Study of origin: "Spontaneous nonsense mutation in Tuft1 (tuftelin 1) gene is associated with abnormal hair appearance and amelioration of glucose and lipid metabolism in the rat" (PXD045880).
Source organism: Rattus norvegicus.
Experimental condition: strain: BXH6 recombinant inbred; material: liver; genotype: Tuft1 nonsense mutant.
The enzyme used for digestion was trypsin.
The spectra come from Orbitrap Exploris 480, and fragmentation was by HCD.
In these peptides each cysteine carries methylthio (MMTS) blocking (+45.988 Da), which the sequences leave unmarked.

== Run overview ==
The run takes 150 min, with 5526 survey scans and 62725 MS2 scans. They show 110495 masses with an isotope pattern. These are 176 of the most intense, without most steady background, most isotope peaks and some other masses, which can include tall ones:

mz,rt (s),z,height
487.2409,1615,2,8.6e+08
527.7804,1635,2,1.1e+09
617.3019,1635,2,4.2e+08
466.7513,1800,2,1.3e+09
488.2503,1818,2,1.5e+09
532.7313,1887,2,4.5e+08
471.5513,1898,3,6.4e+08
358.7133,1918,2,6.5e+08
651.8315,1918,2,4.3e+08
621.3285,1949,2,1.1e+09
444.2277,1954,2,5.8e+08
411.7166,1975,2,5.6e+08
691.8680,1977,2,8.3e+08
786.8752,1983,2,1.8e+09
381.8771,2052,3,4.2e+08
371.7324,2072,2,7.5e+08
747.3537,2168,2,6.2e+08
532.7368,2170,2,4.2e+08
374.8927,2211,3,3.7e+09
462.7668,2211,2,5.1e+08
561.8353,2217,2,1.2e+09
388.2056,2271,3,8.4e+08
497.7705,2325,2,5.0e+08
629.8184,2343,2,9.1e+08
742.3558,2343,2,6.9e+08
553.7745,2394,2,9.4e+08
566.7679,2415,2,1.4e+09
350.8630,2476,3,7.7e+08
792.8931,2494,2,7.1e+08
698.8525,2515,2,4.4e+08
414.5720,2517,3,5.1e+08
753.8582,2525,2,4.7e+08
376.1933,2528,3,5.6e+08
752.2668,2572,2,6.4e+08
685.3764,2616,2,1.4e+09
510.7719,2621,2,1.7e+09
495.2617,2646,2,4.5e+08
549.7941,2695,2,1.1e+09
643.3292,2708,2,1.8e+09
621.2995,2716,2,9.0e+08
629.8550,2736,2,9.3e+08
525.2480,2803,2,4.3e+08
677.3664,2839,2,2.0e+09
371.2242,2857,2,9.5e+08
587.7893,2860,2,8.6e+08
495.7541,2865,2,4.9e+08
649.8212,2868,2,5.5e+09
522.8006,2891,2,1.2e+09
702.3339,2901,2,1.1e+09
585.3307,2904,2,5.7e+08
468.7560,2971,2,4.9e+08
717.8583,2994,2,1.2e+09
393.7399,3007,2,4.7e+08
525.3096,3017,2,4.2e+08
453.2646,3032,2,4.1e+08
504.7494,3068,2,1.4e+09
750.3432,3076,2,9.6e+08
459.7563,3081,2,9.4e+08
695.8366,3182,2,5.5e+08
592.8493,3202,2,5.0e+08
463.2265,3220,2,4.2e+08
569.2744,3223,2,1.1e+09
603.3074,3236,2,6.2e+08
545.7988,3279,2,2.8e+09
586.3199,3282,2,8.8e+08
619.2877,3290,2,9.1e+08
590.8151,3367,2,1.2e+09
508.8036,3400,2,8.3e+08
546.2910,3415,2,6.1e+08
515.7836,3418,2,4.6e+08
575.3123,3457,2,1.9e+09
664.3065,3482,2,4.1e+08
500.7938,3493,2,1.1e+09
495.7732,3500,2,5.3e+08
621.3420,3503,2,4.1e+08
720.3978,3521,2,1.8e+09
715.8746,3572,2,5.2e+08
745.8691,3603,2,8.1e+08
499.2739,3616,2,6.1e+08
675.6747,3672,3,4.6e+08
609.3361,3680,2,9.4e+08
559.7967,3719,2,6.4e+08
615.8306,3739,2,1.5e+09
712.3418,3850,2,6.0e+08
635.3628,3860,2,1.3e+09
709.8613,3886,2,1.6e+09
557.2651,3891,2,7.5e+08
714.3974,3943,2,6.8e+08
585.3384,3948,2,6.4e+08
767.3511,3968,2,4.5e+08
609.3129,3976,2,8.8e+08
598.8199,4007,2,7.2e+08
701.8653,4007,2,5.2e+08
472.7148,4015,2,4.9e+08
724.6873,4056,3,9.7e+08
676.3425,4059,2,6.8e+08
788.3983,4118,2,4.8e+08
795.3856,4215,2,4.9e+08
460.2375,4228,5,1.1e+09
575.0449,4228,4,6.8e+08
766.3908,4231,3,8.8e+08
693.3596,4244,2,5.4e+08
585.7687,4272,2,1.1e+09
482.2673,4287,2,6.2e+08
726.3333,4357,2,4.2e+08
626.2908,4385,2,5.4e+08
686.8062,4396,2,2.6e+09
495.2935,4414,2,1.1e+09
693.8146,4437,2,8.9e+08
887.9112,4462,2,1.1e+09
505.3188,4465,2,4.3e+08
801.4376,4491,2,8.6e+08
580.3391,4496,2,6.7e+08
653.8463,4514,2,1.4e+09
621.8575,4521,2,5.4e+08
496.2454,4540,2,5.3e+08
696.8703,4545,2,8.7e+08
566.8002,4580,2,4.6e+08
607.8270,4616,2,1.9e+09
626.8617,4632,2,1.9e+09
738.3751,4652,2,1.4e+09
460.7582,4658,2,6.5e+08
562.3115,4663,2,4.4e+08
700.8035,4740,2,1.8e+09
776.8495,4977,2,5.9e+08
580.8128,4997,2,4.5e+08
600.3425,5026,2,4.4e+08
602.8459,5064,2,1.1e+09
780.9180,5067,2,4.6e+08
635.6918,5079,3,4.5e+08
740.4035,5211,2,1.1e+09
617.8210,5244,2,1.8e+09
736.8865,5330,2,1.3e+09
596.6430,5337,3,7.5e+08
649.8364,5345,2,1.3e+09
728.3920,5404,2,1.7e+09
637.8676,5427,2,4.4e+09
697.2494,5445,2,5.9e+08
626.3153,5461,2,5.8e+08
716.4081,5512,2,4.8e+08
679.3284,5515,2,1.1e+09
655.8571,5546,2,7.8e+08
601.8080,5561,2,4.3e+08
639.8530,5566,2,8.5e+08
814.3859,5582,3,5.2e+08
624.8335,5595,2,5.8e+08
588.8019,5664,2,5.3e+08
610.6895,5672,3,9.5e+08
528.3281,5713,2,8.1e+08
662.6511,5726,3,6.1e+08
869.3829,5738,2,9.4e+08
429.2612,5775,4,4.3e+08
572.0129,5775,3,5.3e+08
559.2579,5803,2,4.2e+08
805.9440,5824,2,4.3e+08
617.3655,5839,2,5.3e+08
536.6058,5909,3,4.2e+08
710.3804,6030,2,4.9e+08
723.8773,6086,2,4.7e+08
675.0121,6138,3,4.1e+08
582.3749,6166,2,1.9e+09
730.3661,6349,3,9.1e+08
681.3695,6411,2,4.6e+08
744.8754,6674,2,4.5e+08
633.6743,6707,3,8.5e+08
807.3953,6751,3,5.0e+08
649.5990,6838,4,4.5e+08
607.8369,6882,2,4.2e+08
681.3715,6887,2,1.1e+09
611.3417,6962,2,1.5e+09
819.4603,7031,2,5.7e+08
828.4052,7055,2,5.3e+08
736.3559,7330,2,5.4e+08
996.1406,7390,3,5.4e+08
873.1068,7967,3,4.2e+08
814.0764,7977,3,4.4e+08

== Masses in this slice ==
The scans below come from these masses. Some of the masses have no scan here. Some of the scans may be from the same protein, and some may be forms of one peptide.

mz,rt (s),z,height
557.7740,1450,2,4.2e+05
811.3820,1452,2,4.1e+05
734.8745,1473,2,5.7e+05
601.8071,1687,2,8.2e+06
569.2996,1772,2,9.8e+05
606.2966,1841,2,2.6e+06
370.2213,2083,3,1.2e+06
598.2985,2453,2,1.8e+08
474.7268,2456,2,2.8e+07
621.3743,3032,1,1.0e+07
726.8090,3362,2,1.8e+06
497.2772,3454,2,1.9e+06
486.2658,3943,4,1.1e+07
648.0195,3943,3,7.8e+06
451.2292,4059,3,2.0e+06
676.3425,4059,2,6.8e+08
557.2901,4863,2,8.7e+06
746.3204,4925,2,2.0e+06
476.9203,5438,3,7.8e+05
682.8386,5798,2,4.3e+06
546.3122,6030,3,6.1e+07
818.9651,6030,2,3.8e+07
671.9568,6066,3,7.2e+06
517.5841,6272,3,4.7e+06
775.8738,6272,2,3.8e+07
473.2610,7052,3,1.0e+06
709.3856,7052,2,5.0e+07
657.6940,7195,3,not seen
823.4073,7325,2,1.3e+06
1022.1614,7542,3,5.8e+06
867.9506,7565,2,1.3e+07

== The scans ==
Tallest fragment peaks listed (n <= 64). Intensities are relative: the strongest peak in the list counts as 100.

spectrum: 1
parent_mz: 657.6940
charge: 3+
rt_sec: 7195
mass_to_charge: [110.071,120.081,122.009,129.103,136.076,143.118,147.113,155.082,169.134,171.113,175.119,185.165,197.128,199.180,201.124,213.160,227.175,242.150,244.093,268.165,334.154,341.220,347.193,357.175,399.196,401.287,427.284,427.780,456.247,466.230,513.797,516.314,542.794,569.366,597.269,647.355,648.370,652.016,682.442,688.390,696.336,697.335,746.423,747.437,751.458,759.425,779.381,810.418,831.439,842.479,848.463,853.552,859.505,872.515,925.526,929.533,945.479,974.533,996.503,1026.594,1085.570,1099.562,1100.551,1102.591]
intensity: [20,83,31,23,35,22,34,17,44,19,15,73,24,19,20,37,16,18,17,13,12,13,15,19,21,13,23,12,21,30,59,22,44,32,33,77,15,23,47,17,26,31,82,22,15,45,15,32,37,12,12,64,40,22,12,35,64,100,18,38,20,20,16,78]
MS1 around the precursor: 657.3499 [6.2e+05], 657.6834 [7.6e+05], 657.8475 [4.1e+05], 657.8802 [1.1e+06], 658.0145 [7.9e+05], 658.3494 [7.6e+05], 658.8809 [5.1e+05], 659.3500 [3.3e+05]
Top hit: RWLLLCNPGLADLIAEK
Probability: 0.99
Annotated peaks: y1 147.113, y3 347.193, y6 688.390, y7 759.425, y8 872.515, y9 929.533, y10 1026.594, y10²⁺ 513.797, b4 569.366, b5 682.442, b6 831.439, b7 945.479, b9 1099.562, b15²⁺ 848.463, y1-H2O 129.103, prec-NH3³⁺ 652.016, GLA internal 242.150, PGL internal 268.165, GLAD internal 357.175

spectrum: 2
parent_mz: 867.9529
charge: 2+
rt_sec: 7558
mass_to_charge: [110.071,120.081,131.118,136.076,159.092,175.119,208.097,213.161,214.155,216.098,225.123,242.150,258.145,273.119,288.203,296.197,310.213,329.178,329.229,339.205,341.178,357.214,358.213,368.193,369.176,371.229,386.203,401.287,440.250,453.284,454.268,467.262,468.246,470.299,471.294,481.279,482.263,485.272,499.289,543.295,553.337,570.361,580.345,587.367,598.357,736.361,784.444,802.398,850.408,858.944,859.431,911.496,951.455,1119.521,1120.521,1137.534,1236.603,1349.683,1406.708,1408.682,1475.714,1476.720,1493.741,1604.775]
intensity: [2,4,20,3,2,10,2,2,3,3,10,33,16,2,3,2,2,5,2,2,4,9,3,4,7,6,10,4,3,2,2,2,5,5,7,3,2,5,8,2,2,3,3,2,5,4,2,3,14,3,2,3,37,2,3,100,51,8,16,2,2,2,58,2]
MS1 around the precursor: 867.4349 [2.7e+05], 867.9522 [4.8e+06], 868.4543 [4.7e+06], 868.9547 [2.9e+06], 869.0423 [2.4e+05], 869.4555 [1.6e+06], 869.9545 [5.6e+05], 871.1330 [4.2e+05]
Top hit: LQSGLVWTNCWLIR
Probability: 0.90
Annotated peaks: y1 175.119, y2 288.203, y3 401.287, y4 587.367, y5 736.361, y6 850.408, y7 951.455, y8 1137.534, y9 1236.603, y10 1349.683, y11 1406.708, y12 1493.741, b2 242.150, b3 329.178, b4 386.203, b5 499.289, b6 598.357, y8-H2O 1119.521, y12-NH3 1476.720, y13-NH3 1604.775, y13-H2O²⁺ 802.398, b2-NH3 225.123, b4-H2O 368.193, b4-NH3 369.176, b5-H2O 481.279, b5-NH3 482.263, b6-H2O 580.345, a2 214.155, a5 471.294, a6 570.361, prec-H2O²⁺ 858.944, prec-NH3²⁺ 859.431, LV internal 213.161, QS internal 216.098, SGL internal 258.145, QSG internal 273.119, SGLV internal 357.214, imm W 159.092, y8-H2O 13C 1120.521

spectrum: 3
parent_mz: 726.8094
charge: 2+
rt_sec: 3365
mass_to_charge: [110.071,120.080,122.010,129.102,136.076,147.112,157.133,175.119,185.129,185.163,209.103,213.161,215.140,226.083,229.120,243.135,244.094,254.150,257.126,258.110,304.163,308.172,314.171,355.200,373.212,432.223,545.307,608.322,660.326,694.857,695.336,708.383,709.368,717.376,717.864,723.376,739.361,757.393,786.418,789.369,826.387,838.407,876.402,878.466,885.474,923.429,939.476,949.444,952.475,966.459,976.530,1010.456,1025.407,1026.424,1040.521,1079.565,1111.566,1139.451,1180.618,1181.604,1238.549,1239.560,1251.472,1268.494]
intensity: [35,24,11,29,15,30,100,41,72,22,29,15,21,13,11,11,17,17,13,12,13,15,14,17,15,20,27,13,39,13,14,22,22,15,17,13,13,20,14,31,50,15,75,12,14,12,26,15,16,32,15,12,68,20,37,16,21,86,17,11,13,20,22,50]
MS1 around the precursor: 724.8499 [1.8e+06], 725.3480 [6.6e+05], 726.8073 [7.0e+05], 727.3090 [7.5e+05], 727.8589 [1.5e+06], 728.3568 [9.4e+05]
Top hit: ALENCSEDLQER
Probability: 0.99
Annotated peaks: y1 175.119, y2 304.163, y3 432.223, y4 545.307, y5 660.326, y6 789.369, y7 876.402, y8 1025.407, y9 1139.451, y10 1268.494, b2 185.129, b3 314.171, y10-NH3 1251.472, a2 157.133, LE-CO internal 215.140, EN-H2O internal 226.083, DL internal 229.120, LE internal 243.135, EN internal 244.094, QE internal 258.110

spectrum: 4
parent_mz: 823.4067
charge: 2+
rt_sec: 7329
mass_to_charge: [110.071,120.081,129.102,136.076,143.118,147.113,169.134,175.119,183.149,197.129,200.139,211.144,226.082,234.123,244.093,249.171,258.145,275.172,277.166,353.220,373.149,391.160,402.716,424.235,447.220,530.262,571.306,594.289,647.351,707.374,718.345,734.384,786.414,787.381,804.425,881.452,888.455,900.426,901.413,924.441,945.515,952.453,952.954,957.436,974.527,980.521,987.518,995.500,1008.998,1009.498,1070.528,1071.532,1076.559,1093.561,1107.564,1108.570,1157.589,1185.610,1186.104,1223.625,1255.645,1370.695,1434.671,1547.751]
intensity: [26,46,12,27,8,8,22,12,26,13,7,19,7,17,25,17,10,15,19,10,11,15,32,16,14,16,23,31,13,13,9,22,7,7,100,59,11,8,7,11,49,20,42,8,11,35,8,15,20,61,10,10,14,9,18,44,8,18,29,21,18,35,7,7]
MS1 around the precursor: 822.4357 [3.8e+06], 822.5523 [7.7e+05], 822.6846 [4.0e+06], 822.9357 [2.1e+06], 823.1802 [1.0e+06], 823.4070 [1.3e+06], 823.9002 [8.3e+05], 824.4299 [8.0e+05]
Top hit: ENFFQVFSPVFER
Probability: 0.99
Annotated peaks: y1 175.119, y5 647.351, y6 734.384, y7 881.452, y8 980.521, y9 1108.570, y10 1255.645, b2 244.093, b3 391.160, b2-H2O 226.082, b3-H2O 373.149, imm F 120.081

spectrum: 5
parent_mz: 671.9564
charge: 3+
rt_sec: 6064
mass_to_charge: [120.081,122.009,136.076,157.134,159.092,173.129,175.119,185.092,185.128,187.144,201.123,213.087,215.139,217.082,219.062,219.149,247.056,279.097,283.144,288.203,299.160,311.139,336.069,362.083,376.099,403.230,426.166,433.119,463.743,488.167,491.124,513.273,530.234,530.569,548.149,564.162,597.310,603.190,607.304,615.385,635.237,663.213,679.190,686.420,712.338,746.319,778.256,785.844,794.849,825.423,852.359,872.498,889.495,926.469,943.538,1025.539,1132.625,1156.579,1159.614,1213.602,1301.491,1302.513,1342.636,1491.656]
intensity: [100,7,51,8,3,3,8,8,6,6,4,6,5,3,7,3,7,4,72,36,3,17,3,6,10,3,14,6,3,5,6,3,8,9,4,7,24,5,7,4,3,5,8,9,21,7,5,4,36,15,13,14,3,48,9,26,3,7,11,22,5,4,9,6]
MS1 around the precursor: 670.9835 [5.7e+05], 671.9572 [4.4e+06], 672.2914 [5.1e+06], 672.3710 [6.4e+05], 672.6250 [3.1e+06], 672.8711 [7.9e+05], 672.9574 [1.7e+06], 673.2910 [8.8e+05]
Top hit: FYDPCEGMVTLDGHDIR
Probability: 0.99
Annotated peaks: y1 175.119, y2 288.203, y3 403.230, y5 597.310, y5²⁺ 299.160, y6 712.338, y7 825.423, y8 926.469, y8²⁺ 463.743, y9 1025.539, y9²⁺ 513.273, y10 1156.579, y11 1213.602, y11²⁺ 607.304, y12 1342.636, y13²⁺ 746.319, y14²⁺ 794.849, y14³⁺ 530.234, y15²⁺ 852.359, b2 311.139, b3 426.166, b11 1302.513, y14-H2O²⁺ 785.844, a2 283.144, VT-CO internal 173.129, DP-CO internal 185.092, TL-CO internal 187.144, VT internal 201.123, DP internal 213.087, TL internal 215.139, PC-CO internal 219.062, PC internal 247.056, YD internal 279.097, CEG internal 336.069, DPC internal 362.083, PCE internal 376.099, PCEG internal 433.119, DPCE internal 491.124, PCEGM internal 564.162, imm F 120.081, imm Y 136.076, y14³⁺ 13C 530.569

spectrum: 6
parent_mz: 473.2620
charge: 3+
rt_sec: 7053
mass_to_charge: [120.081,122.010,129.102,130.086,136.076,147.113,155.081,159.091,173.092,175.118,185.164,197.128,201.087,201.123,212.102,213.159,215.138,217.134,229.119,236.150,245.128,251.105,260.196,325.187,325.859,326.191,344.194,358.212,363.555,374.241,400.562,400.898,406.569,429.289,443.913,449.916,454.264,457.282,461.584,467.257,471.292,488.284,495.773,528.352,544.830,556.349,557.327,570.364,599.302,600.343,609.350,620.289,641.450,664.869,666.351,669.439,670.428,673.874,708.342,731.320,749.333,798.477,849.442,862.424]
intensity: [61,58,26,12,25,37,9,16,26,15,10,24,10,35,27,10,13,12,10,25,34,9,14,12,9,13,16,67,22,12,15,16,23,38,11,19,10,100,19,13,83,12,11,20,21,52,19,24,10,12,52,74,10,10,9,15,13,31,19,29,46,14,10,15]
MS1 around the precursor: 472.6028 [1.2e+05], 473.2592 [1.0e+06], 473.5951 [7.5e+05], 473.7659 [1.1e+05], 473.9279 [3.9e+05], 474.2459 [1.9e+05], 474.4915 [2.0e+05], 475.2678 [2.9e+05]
Top hit: VPFLVLECPNLK
Probability: 0.90
Annotated peaks: y1 147.113, y2 260.196, y3 374.241, y4 471.292, y4²⁺ 236.150, y5 620.289, y6 749.333, y7 862.424, b2 197.128, b3 344.194, b4 457.282, b5 556.349, b6 669.439, b7 798.477, y1-H2O 129.102, y1-NH3 130.086, y4-NH3 454.264, y6-H2O 731.320, b3-H2O 326.191, a4 429.289, a5 528.352, prec-H2O³⁺ 467.257, LV-CO internal 185.164, PN internal 212.102, LV internal 213.159, PF-CO internal 217.134, PF internal 245.128, PNL internal 325.187, PFL internal 358.212, PFLVL internal 570.364, imm F 120.081

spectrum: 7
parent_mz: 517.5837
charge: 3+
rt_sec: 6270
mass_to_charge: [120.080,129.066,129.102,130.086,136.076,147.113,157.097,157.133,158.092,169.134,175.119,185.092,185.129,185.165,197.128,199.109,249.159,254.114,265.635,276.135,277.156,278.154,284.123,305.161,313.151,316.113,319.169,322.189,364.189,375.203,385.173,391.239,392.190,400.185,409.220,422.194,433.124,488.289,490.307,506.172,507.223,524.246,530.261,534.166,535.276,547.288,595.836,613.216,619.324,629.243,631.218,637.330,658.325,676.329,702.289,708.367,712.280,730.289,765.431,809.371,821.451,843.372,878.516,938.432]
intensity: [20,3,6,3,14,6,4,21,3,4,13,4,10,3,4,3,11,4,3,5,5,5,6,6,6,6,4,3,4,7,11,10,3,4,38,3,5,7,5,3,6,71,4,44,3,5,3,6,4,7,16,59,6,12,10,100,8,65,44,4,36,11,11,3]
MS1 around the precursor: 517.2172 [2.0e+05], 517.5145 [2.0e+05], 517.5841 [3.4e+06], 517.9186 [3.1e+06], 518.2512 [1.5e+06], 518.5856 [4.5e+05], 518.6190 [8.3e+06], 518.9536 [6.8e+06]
Top hit: TPADCPVIAIDSFR
Probability: 0.98
Annotated peaks: y1 175.119, y2 322.189, y3 409.220, y4 524.246, y5 637.330, y5²⁺ 319.169, y6 708.367, y7 821.451, b2 199.109, b4 385.173, b5 534.166, b6 631.218, b7 730.289, b8 843.372, y1-NH3 158.092, y2-NH3 305.161, y3-NH3 392.190, y4-NH3 507.223, y4-NH3²⁺ 254.114, y5-H2O 619.324, b6-H2O 613.216, b7-H2O 712.280, a5 506.172, a7 702.289, IA-CO internal 157.133, PV-CO internal 169.134, IA internal 185.129, PV internal 197.128, PAD internal 284.123, PADC internal 433.124, PADCPV internal 629.243, imm F 120.080

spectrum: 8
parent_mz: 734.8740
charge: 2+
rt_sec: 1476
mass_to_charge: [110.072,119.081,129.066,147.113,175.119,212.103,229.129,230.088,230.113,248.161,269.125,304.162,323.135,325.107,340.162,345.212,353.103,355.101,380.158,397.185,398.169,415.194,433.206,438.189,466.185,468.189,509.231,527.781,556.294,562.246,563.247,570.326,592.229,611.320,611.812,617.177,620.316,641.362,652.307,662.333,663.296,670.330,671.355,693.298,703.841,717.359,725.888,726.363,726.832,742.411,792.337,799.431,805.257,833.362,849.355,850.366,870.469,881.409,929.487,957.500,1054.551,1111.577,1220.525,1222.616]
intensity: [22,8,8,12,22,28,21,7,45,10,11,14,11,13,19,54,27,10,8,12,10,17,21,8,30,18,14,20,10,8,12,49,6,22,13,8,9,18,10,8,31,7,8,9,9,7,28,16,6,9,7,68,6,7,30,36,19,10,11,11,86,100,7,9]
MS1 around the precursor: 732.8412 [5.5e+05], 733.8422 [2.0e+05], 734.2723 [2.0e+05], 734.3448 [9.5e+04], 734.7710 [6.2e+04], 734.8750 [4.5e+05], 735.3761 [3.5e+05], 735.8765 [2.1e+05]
Top hit: GATQGPSAGTAPQPTK
Probability: 0.99
Annotated peaks: y1 147.113, y2 248.161, y3 345.212, y5 570.326, y6 641.362, y7 742.411, y8 799.431, y9 870.469, y10 957.500, y11 1054.551, y11²⁺ 527.781, y12 1111.577, y12²⁺ 556.294, y13²⁺ 620.316, b2 129.066, b3 230.113, b5 415.194, y13-NH3 1222.616, y13-H2O²⁺ 611.320, y13-NH3²⁺ 611.812, y14-NH3²⁺ 662.333, b3-H2O 212.103, b4-H2O 340.162, b5-H2O 397.185, b5-NH3 398.169, b8-H2O 652.307, b11-H2O 881.409, prec-NH3²⁺ 726.363

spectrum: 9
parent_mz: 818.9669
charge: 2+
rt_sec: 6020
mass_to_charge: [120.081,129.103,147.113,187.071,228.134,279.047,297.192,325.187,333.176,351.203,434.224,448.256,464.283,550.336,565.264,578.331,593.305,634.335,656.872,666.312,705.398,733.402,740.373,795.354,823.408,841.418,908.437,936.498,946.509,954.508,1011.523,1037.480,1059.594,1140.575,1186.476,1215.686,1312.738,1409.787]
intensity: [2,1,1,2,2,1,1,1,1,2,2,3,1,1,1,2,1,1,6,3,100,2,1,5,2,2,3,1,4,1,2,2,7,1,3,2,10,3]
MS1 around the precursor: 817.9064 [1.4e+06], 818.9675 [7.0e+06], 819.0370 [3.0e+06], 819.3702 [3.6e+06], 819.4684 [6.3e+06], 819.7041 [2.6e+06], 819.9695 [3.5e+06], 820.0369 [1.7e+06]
Top hit: AGVPPGVINVVFGTGPR
Probability: 0.90
Annotated peaks: y6 634.335, y7 733.402, y9 946.509, y10 1059.594, y12 1215.686, y13 1312.738, y13²⁺ 656.872, y14 1409.787, y14²⁺ 705.398, b3 228.134, b4 325.187, b7 578.331, a4 297.192, a7 550.336, GVPP internal 351.203, PPGVI internal 464.283, imm F 120.081

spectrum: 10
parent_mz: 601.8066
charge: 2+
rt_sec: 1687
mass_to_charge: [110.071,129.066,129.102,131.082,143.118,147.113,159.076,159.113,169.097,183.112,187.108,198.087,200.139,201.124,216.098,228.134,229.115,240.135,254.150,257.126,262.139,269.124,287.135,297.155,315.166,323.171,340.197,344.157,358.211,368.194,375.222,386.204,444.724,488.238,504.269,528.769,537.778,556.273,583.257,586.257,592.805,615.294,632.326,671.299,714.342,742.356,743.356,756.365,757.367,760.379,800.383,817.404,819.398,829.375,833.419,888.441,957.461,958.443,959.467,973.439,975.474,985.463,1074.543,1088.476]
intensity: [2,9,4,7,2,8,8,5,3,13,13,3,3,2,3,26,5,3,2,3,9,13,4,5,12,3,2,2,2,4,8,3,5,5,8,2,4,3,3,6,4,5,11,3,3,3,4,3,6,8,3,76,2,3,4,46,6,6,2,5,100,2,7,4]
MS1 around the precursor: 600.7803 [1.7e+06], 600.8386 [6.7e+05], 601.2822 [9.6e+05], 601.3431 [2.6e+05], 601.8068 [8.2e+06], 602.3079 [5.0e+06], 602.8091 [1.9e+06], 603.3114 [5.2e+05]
Top hit: GAVSAGQQELDK
Probability: 0.99
Annotated peaks: y1 147.113, y2 262.139, y3 375.222, y4 504.269, y5 632.326, y6 760.379, y7 817.404, y8 888.441, y8²⁺ 444.724, y9 975.474, y9²⁺ 488.238, y10 1074.543, y10²⁺ 537.778, b2 129.066, b3 228.134, b4 315.166, b5 386.204, y1-H2O 129.102, y5-NH3 615.294, y6-NH3 743.356, y7-NH3 800.383, y9-H2O 957.461, y9-NH3 958.443, y10-H2O²⁺ 528.769, b4-H2O 297.155, b5-H2O 368.194, a3 200.139, a5 358.211, SA-CO internal 131.082, SA internal 159.076, VS-CO internal 159.113, VS-H2O internal 169.097, VS internal 187.108, SAG-H2O internal 198.087, SAG internal 216.098, QQ internal 257.126, SAGQ internal 344.157

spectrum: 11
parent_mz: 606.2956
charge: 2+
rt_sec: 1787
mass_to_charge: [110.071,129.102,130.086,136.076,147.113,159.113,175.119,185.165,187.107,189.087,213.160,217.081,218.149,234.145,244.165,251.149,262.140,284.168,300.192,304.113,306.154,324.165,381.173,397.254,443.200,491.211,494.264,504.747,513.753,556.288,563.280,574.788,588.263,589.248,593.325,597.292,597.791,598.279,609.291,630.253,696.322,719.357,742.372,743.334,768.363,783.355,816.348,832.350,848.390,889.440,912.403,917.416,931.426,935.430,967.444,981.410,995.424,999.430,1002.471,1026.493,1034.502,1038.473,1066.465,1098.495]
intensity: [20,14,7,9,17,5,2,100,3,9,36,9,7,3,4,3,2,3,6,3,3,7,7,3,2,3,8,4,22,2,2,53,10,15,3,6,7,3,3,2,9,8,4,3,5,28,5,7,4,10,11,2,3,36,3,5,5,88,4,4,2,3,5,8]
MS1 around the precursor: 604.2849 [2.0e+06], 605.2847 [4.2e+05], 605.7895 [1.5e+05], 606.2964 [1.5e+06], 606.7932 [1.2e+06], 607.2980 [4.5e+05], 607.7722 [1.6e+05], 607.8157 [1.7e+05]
Top hit: LVSESSDIM(+15.99)SK
Probability: 0.99
Annotated peaks: y1 147.113, y2 234.145, y4 494.264, y5 609.291, y6 696.322, y7 783.355, y8 912.403, y9 999.430, y10 1098.495, b2 213.160, b3 300.192, y1-H2O 129.102, y1-NH3 130.086, y7-CH4SO 719.357, y9-CH4SO 935.430, y9-H2O 981.410, y9-H2O²⁺ 491.211, y10-CH4SO 1034.502, a2 185.165, prec-H2O²⁺ 597.292, VS-CO internal 159.113, VS internal 187.107, SE-CO internal 189.087, SE internal 217.081, SES internal 304.113, prec-H2O²⁺ 13C 597.791

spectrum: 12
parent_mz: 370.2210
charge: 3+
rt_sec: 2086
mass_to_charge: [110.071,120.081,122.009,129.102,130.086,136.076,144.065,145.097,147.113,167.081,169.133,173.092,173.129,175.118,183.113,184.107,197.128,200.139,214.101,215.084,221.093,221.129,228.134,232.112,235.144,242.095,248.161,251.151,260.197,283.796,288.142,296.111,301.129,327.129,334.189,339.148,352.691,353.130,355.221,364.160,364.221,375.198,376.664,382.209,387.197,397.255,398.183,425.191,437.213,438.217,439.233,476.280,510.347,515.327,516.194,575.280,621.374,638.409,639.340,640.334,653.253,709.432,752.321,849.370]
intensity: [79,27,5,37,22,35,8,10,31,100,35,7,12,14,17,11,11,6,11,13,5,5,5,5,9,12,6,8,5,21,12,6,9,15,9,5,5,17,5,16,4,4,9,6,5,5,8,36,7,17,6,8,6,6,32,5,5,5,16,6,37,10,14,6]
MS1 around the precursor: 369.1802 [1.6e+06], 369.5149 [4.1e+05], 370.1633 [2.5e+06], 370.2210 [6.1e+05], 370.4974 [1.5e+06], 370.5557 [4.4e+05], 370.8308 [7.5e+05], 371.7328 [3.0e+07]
Top hit: QVTAAQLHLK
Probability: 0.99
Annotated peaks: y1 147.113, y2 260.197, y3 397.255, y4 510.347, y6 709.432, y6²⁺ 355.221, b2 228.134, y1-H2O 129.102, y1-NH3 130.086, y5-NH3 621.374, b4-H2O 382.209, a2 200.139, prec-H2O³⁺ 364.221, imm H 110.071
Probable co-eluting peptide: QMPVHYGCK [z=3] - y2 296.111, y3 353.130, y4 516.194, y5 653.253, y6 752.321, y7 849.370

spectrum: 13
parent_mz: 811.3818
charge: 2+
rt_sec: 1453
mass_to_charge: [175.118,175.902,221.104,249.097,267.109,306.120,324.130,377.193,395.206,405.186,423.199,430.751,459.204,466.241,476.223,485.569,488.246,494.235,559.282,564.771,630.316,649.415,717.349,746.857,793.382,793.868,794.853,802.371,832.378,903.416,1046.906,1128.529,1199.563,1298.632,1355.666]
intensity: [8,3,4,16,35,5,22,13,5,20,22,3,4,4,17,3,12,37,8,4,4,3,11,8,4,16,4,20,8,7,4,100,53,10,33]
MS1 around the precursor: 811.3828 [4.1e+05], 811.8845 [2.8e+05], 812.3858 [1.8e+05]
Top hit: EHGVAPQADSAAPSER
Probability: 0.99
Annotated peaks: y1 175.118, y4 488.246, y5 559.282, y6 630.316, y7 717.349, y8 832.378, y9 903.416, y11 1128.529, y11²⁺ 564.771, y12 1199.563, y13 1298.632, y14 1355.666, y15²⁺ 746.857, b2 267.109, b3 324.130, b4 423.199, b5 494.235, b2-H2O 249.097, b3-H2O 306.120, b4-H2O 405.186, b5-H2O 476.223, a4 395.206, a5 466.241, prec-H2O²⁺ 802.371

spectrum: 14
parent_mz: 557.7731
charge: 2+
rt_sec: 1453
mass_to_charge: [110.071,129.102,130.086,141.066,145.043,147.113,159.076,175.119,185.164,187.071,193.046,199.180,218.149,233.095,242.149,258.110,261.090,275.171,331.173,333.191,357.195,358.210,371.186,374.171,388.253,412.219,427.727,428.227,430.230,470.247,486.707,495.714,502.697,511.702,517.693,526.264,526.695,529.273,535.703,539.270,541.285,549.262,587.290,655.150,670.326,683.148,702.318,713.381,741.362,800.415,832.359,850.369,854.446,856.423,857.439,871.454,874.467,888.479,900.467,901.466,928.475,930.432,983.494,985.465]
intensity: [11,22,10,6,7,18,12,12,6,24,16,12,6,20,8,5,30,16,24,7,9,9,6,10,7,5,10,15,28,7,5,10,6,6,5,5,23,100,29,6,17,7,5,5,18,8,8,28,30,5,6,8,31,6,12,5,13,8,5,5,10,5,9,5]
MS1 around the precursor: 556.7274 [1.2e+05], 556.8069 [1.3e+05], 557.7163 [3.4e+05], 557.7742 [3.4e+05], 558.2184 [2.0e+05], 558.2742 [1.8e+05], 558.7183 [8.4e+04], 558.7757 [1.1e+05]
Top hit: MELAEAHSAR
Probability: 0.99
Annotated peaks: y1 175.119, y3 333.191, y4 470.247, y5 541.285, y6 670.326, y7 741.362, y7²⁺ 371.186, y8 854.446, y8²⁺ 427.727, y9 983.494, b2 261.090, b3 374.171, a2 233.095, imm H 110.071

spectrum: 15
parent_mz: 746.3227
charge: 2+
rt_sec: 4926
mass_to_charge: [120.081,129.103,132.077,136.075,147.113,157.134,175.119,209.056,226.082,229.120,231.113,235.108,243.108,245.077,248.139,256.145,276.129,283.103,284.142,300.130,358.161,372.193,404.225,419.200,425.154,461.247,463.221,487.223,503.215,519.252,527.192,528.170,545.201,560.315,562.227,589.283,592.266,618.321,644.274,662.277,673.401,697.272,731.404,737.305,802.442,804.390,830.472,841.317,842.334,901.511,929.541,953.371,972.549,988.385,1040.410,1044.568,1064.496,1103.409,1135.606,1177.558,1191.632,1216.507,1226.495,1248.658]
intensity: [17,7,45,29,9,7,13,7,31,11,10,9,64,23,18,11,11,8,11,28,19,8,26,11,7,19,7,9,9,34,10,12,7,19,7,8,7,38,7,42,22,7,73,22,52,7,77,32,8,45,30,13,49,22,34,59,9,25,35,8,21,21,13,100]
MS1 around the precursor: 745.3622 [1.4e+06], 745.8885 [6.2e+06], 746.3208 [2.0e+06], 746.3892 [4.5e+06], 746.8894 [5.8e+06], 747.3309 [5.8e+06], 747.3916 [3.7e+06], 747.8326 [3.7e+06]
Top hit: QFLDFGSSNACEK
Probability: 0.90
Annotated peaks: y1 147.113, y3 425.154, y6 697.272, y8 841.317, y9 988.385, y10 1103.409, y11 1216.507, b2 276.129, y1-H2O 129.103, b3-NH3 372.193, b4-NH3 487.223, a2 248.139, prec-H2O²⁺ 737.305, imm F 120.081
Probable co-eluting peptide: NQGFDVVLVDTAGR [z=2] - y1 175.119, b2 243.108, b3 300.130, y4 404.225, y5 519.252, b5 562.227, y6 618.321, y7 731.404, y8 830.472, y9 929.541, y10 1044.568, y11 1191.632, y12 1248.658

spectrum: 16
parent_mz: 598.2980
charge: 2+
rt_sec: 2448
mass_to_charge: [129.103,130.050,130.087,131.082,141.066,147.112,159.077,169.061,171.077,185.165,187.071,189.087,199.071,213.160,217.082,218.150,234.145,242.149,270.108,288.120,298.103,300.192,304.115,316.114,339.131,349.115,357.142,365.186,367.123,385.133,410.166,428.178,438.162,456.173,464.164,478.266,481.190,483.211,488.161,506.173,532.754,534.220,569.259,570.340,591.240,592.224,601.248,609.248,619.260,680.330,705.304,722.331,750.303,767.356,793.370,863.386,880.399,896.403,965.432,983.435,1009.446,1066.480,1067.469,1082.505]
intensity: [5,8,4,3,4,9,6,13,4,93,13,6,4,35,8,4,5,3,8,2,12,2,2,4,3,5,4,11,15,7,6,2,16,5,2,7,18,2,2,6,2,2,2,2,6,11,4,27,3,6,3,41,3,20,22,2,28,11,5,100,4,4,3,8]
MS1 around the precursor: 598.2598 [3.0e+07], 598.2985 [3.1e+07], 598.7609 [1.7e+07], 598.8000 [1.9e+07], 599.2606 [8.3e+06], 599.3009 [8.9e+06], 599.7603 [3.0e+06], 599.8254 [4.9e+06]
Against scan 11, the neutral mass is about 16.00 Da lighter. The peaks in common include scan 11's b2, b3, y1 and y2. Moved by the same mass: that scan's y4 to 478.266, y6 to 680.330, y7 to 767.356, y8 to 896.403, y9 to 983.435.
Top hit: LVSESSDIMSK
Probability: 0.99
Annotated peaks: y1 147.112, y2 234.145, y3 365.186, y4 478.266, y6 680.330, y7 767.356, y8 896.403, y9 983.435, y10 1082.505, b2 213.160, b3 300.192, y1-H2O 129.103, y1-NH3 130.087, y9-H2O 965.432, y9-H2O²⁺ 483.211, y10-H2O²⁺ 532.754, a2 185.165, SE-CO internal 189.087, SE-H2O internal 199.071, SE internal 217.082, SES internal 304.115
Probable co-eluting peptide: EGESALQNCAK [z=2] - b2 187.071, y2 218.150, b3 316.114, y4 481.190, y5 609.248, y6 722.331, y7 793.370, y8 880.399, y9 1009.446

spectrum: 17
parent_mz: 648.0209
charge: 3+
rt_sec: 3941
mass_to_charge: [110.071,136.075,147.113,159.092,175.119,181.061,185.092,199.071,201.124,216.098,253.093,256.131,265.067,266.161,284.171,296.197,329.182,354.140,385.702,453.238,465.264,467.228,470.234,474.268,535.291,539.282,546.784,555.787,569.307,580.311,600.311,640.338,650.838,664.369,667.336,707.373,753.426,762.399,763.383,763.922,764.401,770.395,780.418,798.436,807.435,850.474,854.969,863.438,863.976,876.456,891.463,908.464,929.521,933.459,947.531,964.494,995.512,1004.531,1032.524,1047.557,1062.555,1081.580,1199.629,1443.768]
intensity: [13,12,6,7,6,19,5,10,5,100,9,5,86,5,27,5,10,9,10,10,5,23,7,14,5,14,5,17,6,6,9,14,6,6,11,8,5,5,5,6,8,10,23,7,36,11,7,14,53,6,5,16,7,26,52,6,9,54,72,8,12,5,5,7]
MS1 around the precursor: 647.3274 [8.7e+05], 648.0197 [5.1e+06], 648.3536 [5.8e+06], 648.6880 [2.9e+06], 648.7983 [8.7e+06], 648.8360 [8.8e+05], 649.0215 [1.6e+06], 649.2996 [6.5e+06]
Top hit: SQLSLLTHDPPLAVADHK
Probability: 0.99
Annotated peaks: y1 147.113, y2 284.171, y4 470.234, y5 569.307, y6 640.338, y7 753.426, y8 850.474, y9 947.531, y9²⁺ 474.268, y10 1062.555, y11²⁺ 600.311, y12²⁺ 650.838, y13²⁺ 707.373, y14²⁺ 763.922, y15²⁺ 807.435, y16²⁺ 863.976, b2 216.098, b3 329.182, b9 995.512, b10²⁺ 546.784, y2-H2O 266.161, y9-H2O 929.521, y9-H2O²⁺ 465.264, y15-H2O²⁺ 798.436, y16-H2O²⁺ 854.969, b2-NH3 199.071, LS internal 201.124, HD internal 253.093, THD internal 354.140, imm H 110.071

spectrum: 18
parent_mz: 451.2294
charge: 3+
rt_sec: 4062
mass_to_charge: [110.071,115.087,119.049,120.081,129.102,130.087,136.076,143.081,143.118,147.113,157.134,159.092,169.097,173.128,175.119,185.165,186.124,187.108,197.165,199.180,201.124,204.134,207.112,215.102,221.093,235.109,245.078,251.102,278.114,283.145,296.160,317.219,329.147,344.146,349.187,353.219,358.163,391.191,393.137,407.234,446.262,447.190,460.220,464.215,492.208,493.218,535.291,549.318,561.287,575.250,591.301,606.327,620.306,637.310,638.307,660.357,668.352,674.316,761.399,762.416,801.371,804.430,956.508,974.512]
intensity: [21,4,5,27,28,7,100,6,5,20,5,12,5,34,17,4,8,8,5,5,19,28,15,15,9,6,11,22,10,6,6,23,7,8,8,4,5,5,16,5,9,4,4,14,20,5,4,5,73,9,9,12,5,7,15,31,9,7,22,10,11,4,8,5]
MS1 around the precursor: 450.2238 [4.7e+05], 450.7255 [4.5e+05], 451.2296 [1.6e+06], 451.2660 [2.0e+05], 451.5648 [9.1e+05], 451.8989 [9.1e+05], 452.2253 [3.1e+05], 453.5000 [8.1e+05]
Top hit: VDYGGVTVDELGK
Probability: 0.99
Annotated peaks: y1 147.113, y2 204.134, y3 317.219, y4 446.262, y5 561.287, y6 660.357, y7 761.399, y10 974.512, b2 215.102, b5 492.208, y1-H2O 129.102, y1-NH3 130.087, y2-H2O 186.124, y10-H2O 956.508, b7-H2O 674.316, a2 187.108, a5 464.215, VT-CO internal 173.128, VT internal 201.124, YG internal 221.093, DE internal 245.078, YGG internal 278.114, VDE internal 344.146, DEL internal 358.163, DYGG internal 393.137, imm Y 136.076

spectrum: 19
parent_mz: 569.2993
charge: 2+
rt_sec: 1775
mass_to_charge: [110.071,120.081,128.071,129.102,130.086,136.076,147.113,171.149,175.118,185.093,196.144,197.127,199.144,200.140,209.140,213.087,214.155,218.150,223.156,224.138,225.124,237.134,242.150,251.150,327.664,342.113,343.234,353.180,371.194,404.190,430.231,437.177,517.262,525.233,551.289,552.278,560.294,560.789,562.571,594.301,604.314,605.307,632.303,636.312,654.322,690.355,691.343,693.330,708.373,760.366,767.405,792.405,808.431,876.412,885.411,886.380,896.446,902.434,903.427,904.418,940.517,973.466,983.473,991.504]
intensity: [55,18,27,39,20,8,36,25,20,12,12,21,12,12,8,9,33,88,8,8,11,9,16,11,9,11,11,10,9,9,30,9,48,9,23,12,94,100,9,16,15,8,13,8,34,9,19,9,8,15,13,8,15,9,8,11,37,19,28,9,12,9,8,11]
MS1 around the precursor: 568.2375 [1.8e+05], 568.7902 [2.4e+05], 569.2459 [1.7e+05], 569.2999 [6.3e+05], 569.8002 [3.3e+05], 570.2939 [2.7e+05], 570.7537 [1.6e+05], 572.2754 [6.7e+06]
Top hit: QLEIHSPDAK
Probability: 0.99
Annotated peaks: y1 147.113, y2 218.150, y4 430.231, y5 517.262, y6 654.322, y6²⁺ 327.664, y7 767.405, y8 896.446, b2 242.150, b3 371.194, b6 708.373, y1-H2O 129.102, y1-NH3 130.086, y2-H2O 200.140, y6-H2O 636.312, b2-H2O 224.138, b2-NH3 225.124, b3-H2O 353.180, b5-NH3 604.314, b6-H2O 690.355, b6-NH3 691.343, b8-H2O 902.434, b8-NH3 903.427, b9-H2O 973.466, a2 214.155, prec-H2O²⁺ 560.294, prec-NH3²⁺ 560.789, SP internal 185.093, PD internal 213.087, IH-CO internal 223.156, IH internal 251.150, HSPD internal 437.177, imm H 110.071

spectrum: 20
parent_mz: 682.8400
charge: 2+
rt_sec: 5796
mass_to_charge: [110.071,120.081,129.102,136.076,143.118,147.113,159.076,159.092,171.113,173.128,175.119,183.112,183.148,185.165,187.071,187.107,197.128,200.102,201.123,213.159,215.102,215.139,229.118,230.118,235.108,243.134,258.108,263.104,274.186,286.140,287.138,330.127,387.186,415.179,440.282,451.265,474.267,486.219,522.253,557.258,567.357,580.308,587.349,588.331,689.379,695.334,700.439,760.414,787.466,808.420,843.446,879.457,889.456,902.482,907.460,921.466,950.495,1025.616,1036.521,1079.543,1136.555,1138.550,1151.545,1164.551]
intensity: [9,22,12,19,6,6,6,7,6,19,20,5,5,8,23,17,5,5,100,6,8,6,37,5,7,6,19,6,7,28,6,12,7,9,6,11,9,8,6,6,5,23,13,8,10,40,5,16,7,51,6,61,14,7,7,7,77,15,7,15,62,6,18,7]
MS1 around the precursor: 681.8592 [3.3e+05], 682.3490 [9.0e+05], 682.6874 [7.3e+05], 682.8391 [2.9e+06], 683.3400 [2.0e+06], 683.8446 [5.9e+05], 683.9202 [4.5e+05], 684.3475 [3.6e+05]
Top hit: SLDM(+15.99)DSIIAEVR
Probability: 0.99
Annotated peaks: y1 175.119, y2 274.186, y4 474.267, y5 587.349, y6 700.439, y7 787.466, y10 1164.551, b2 201.123, b2-H2O 183.112, a2 173.128
Probable co-eluting peptide: DVDFEATWGAVR [z=2] - b2 215.102, b3 330.127, y7 760.414, y8 889.456, y9 1036.521, y10 1151.545

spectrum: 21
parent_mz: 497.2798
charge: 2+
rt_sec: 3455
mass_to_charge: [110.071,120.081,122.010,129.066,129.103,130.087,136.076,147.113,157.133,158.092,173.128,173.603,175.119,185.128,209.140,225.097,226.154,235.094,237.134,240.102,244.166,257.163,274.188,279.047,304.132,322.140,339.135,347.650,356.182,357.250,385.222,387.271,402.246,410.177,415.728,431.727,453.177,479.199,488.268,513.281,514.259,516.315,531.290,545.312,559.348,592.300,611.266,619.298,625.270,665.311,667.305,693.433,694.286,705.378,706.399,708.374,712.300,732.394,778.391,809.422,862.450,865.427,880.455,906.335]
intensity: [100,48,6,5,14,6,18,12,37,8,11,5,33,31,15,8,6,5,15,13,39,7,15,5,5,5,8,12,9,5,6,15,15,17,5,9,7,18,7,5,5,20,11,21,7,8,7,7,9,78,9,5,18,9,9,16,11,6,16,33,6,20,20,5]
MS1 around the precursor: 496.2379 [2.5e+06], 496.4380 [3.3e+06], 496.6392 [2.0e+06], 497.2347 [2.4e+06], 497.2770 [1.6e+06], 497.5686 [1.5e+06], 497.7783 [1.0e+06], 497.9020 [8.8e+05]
Top hit: LATYGMLPK
Probability: 0.99
Annotated peaks: y1 147.113, y2 244.166, y3 357.250, y5 545.312, y6 708.374, y7 809.422, y8 880.455, b2 185.128, y1-H2O 129.103, y1-NH3 130.087, y2-H2O 226.154, y8-H2O 862.450, y8-H2O²⁺ 431.727, a2 157.133, prec-H2O²⁺ 488.268, TYG internal 322.140, TYGM internal 453.177, imm Y 136.076
Probable co-eluting peptide: HSNASQSLCEIVR [z=3] - y1 175.119, b2 225.097, y2 274.188, y3 387.271, b4 410.177, y4 516.315, b6 625.270, y5 665.311, b7 712.300, y6 778.391, y7 865.427

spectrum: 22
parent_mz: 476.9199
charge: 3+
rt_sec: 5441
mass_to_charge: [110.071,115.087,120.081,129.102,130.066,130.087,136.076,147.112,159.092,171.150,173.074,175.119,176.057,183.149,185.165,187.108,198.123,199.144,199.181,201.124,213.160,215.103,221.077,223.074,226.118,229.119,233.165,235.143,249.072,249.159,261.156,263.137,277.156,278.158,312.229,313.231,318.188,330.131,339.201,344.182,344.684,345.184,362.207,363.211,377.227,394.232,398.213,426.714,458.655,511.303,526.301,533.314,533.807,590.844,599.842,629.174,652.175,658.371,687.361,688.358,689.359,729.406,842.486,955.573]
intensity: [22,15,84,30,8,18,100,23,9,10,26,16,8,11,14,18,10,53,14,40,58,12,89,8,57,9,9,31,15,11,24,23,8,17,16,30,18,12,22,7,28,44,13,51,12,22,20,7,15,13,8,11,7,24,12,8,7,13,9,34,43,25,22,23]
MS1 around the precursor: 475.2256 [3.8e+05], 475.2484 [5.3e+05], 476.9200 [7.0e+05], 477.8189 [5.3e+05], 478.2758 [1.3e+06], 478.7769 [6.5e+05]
Top hit: CVPQIIAFLHNK
Probability: 0.99
Annotated peaks: y1 147.112, y2 261.156, y3 398.213, y4 511.303, y5 658.371, y6 729.406, y7 842.486, y8 955.573, y10²⁺ 590.844, y10³⁺ 394.232, b2 249.072, y1-H2O 129.102, y1-NH3 130.087, y9-NH3²⁺ 533.807, a2 221.077, PQI internal 339.201, imm H 110.071, imm F 120.081

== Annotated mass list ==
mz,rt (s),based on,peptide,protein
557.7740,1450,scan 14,MELAEAHSAR,Bltp3b
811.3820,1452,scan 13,EHGVAPQADSAAPSER,Dnajc2
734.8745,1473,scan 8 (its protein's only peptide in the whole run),GATQGPSAGTAPQPTK,Znf830 (rests on one peptide)
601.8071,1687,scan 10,GAVSAGQQELDK,Metap2
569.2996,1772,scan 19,QLEIHSPDAK,Sntb1
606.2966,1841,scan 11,LVSESSDIM(+15.99)SK,Krt8 (or a close relative)
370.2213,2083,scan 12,QVTAAQLHLK,Mrpl13
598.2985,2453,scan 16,LVSESSDIMSK,Krt8 (or a close relative)
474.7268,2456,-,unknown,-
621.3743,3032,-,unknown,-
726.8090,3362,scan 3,ALENCSEDLQER,Cbr3
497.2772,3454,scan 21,LATYGMLPK,Mrpl13
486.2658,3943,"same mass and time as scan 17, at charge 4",SQLSLLTHDPPLAVADHK,Abcb11
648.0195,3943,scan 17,SQLSLLTHDPPLAVADHK,Abcb11
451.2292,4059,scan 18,VDYGGVTVDELGK,Pebp1
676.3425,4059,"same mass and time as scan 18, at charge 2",VDYGGVTVDELGK,Pebp1
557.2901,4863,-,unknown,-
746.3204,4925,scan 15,QFLDFGSSNACEK,Pdk2
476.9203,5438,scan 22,CVPQIIAFLHNK,Ufl1
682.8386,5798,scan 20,SLDM(+15.99)DSIIAEVR,Krt8 (or a close relative)
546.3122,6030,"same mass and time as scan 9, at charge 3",AGVPPGVINVVFGTGPR,Aldh8a1
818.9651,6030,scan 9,AGVPPGVINVVFGTGPR,Aldh8a1
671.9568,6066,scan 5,FYDPCEGMVTLDGHDIR,Abcb11
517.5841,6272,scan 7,TPADCPVIAIDSFR,Erp44
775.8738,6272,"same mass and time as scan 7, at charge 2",TPADCPVIAIDSFR,Erp44
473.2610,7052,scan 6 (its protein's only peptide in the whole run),VPFLVLECPNLK,Ostc (rests on one peptide)
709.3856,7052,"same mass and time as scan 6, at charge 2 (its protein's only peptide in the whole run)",VPFLVLECPNLK,Ostc (rests on one peptide)
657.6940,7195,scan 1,RWLLLCNPGLADLIAEK,Pygl
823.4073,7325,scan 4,ENFFQVFSPVFER,Dnajc2
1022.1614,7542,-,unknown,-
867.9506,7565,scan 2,LQSGLVWTNCWLIR,Aldh8a1

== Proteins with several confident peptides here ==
- Scans 2 and 9: 2 peptides of 2-aminomuconic semialdehyde dehydrogenase (Aldh8a1, D3ZXY4). These scans cover residues 197-213 and 438-451 of its 487 residues.
- Scans 4 and 13: 2 peptides of DnaJ homolog subfamily C member 2 (Dnajc2, Q7TQ20). These scans cover residues 176-188 and 528-543 of its 621 residues.
- Scans 5 and 17: 2 peptides of Bile salt export pump (Abcb11, O70127). These scans cover residues 471-487 and 703-720 of its 1321 residues.
- Scans 11, 16 and 20: 2 peptides of Keratin, type II cytoskeletal 8 (Krt8, Q10758). These scans cover residues 253-264 and 473-483 of its 483 residues.
- Scans 12 and 21: 2 peptides of Large ribosomal subunit protein uL13m (Mrpl13, F7FDQ1). These scans cover residues 89-98 and 106-114 of its 178 residues.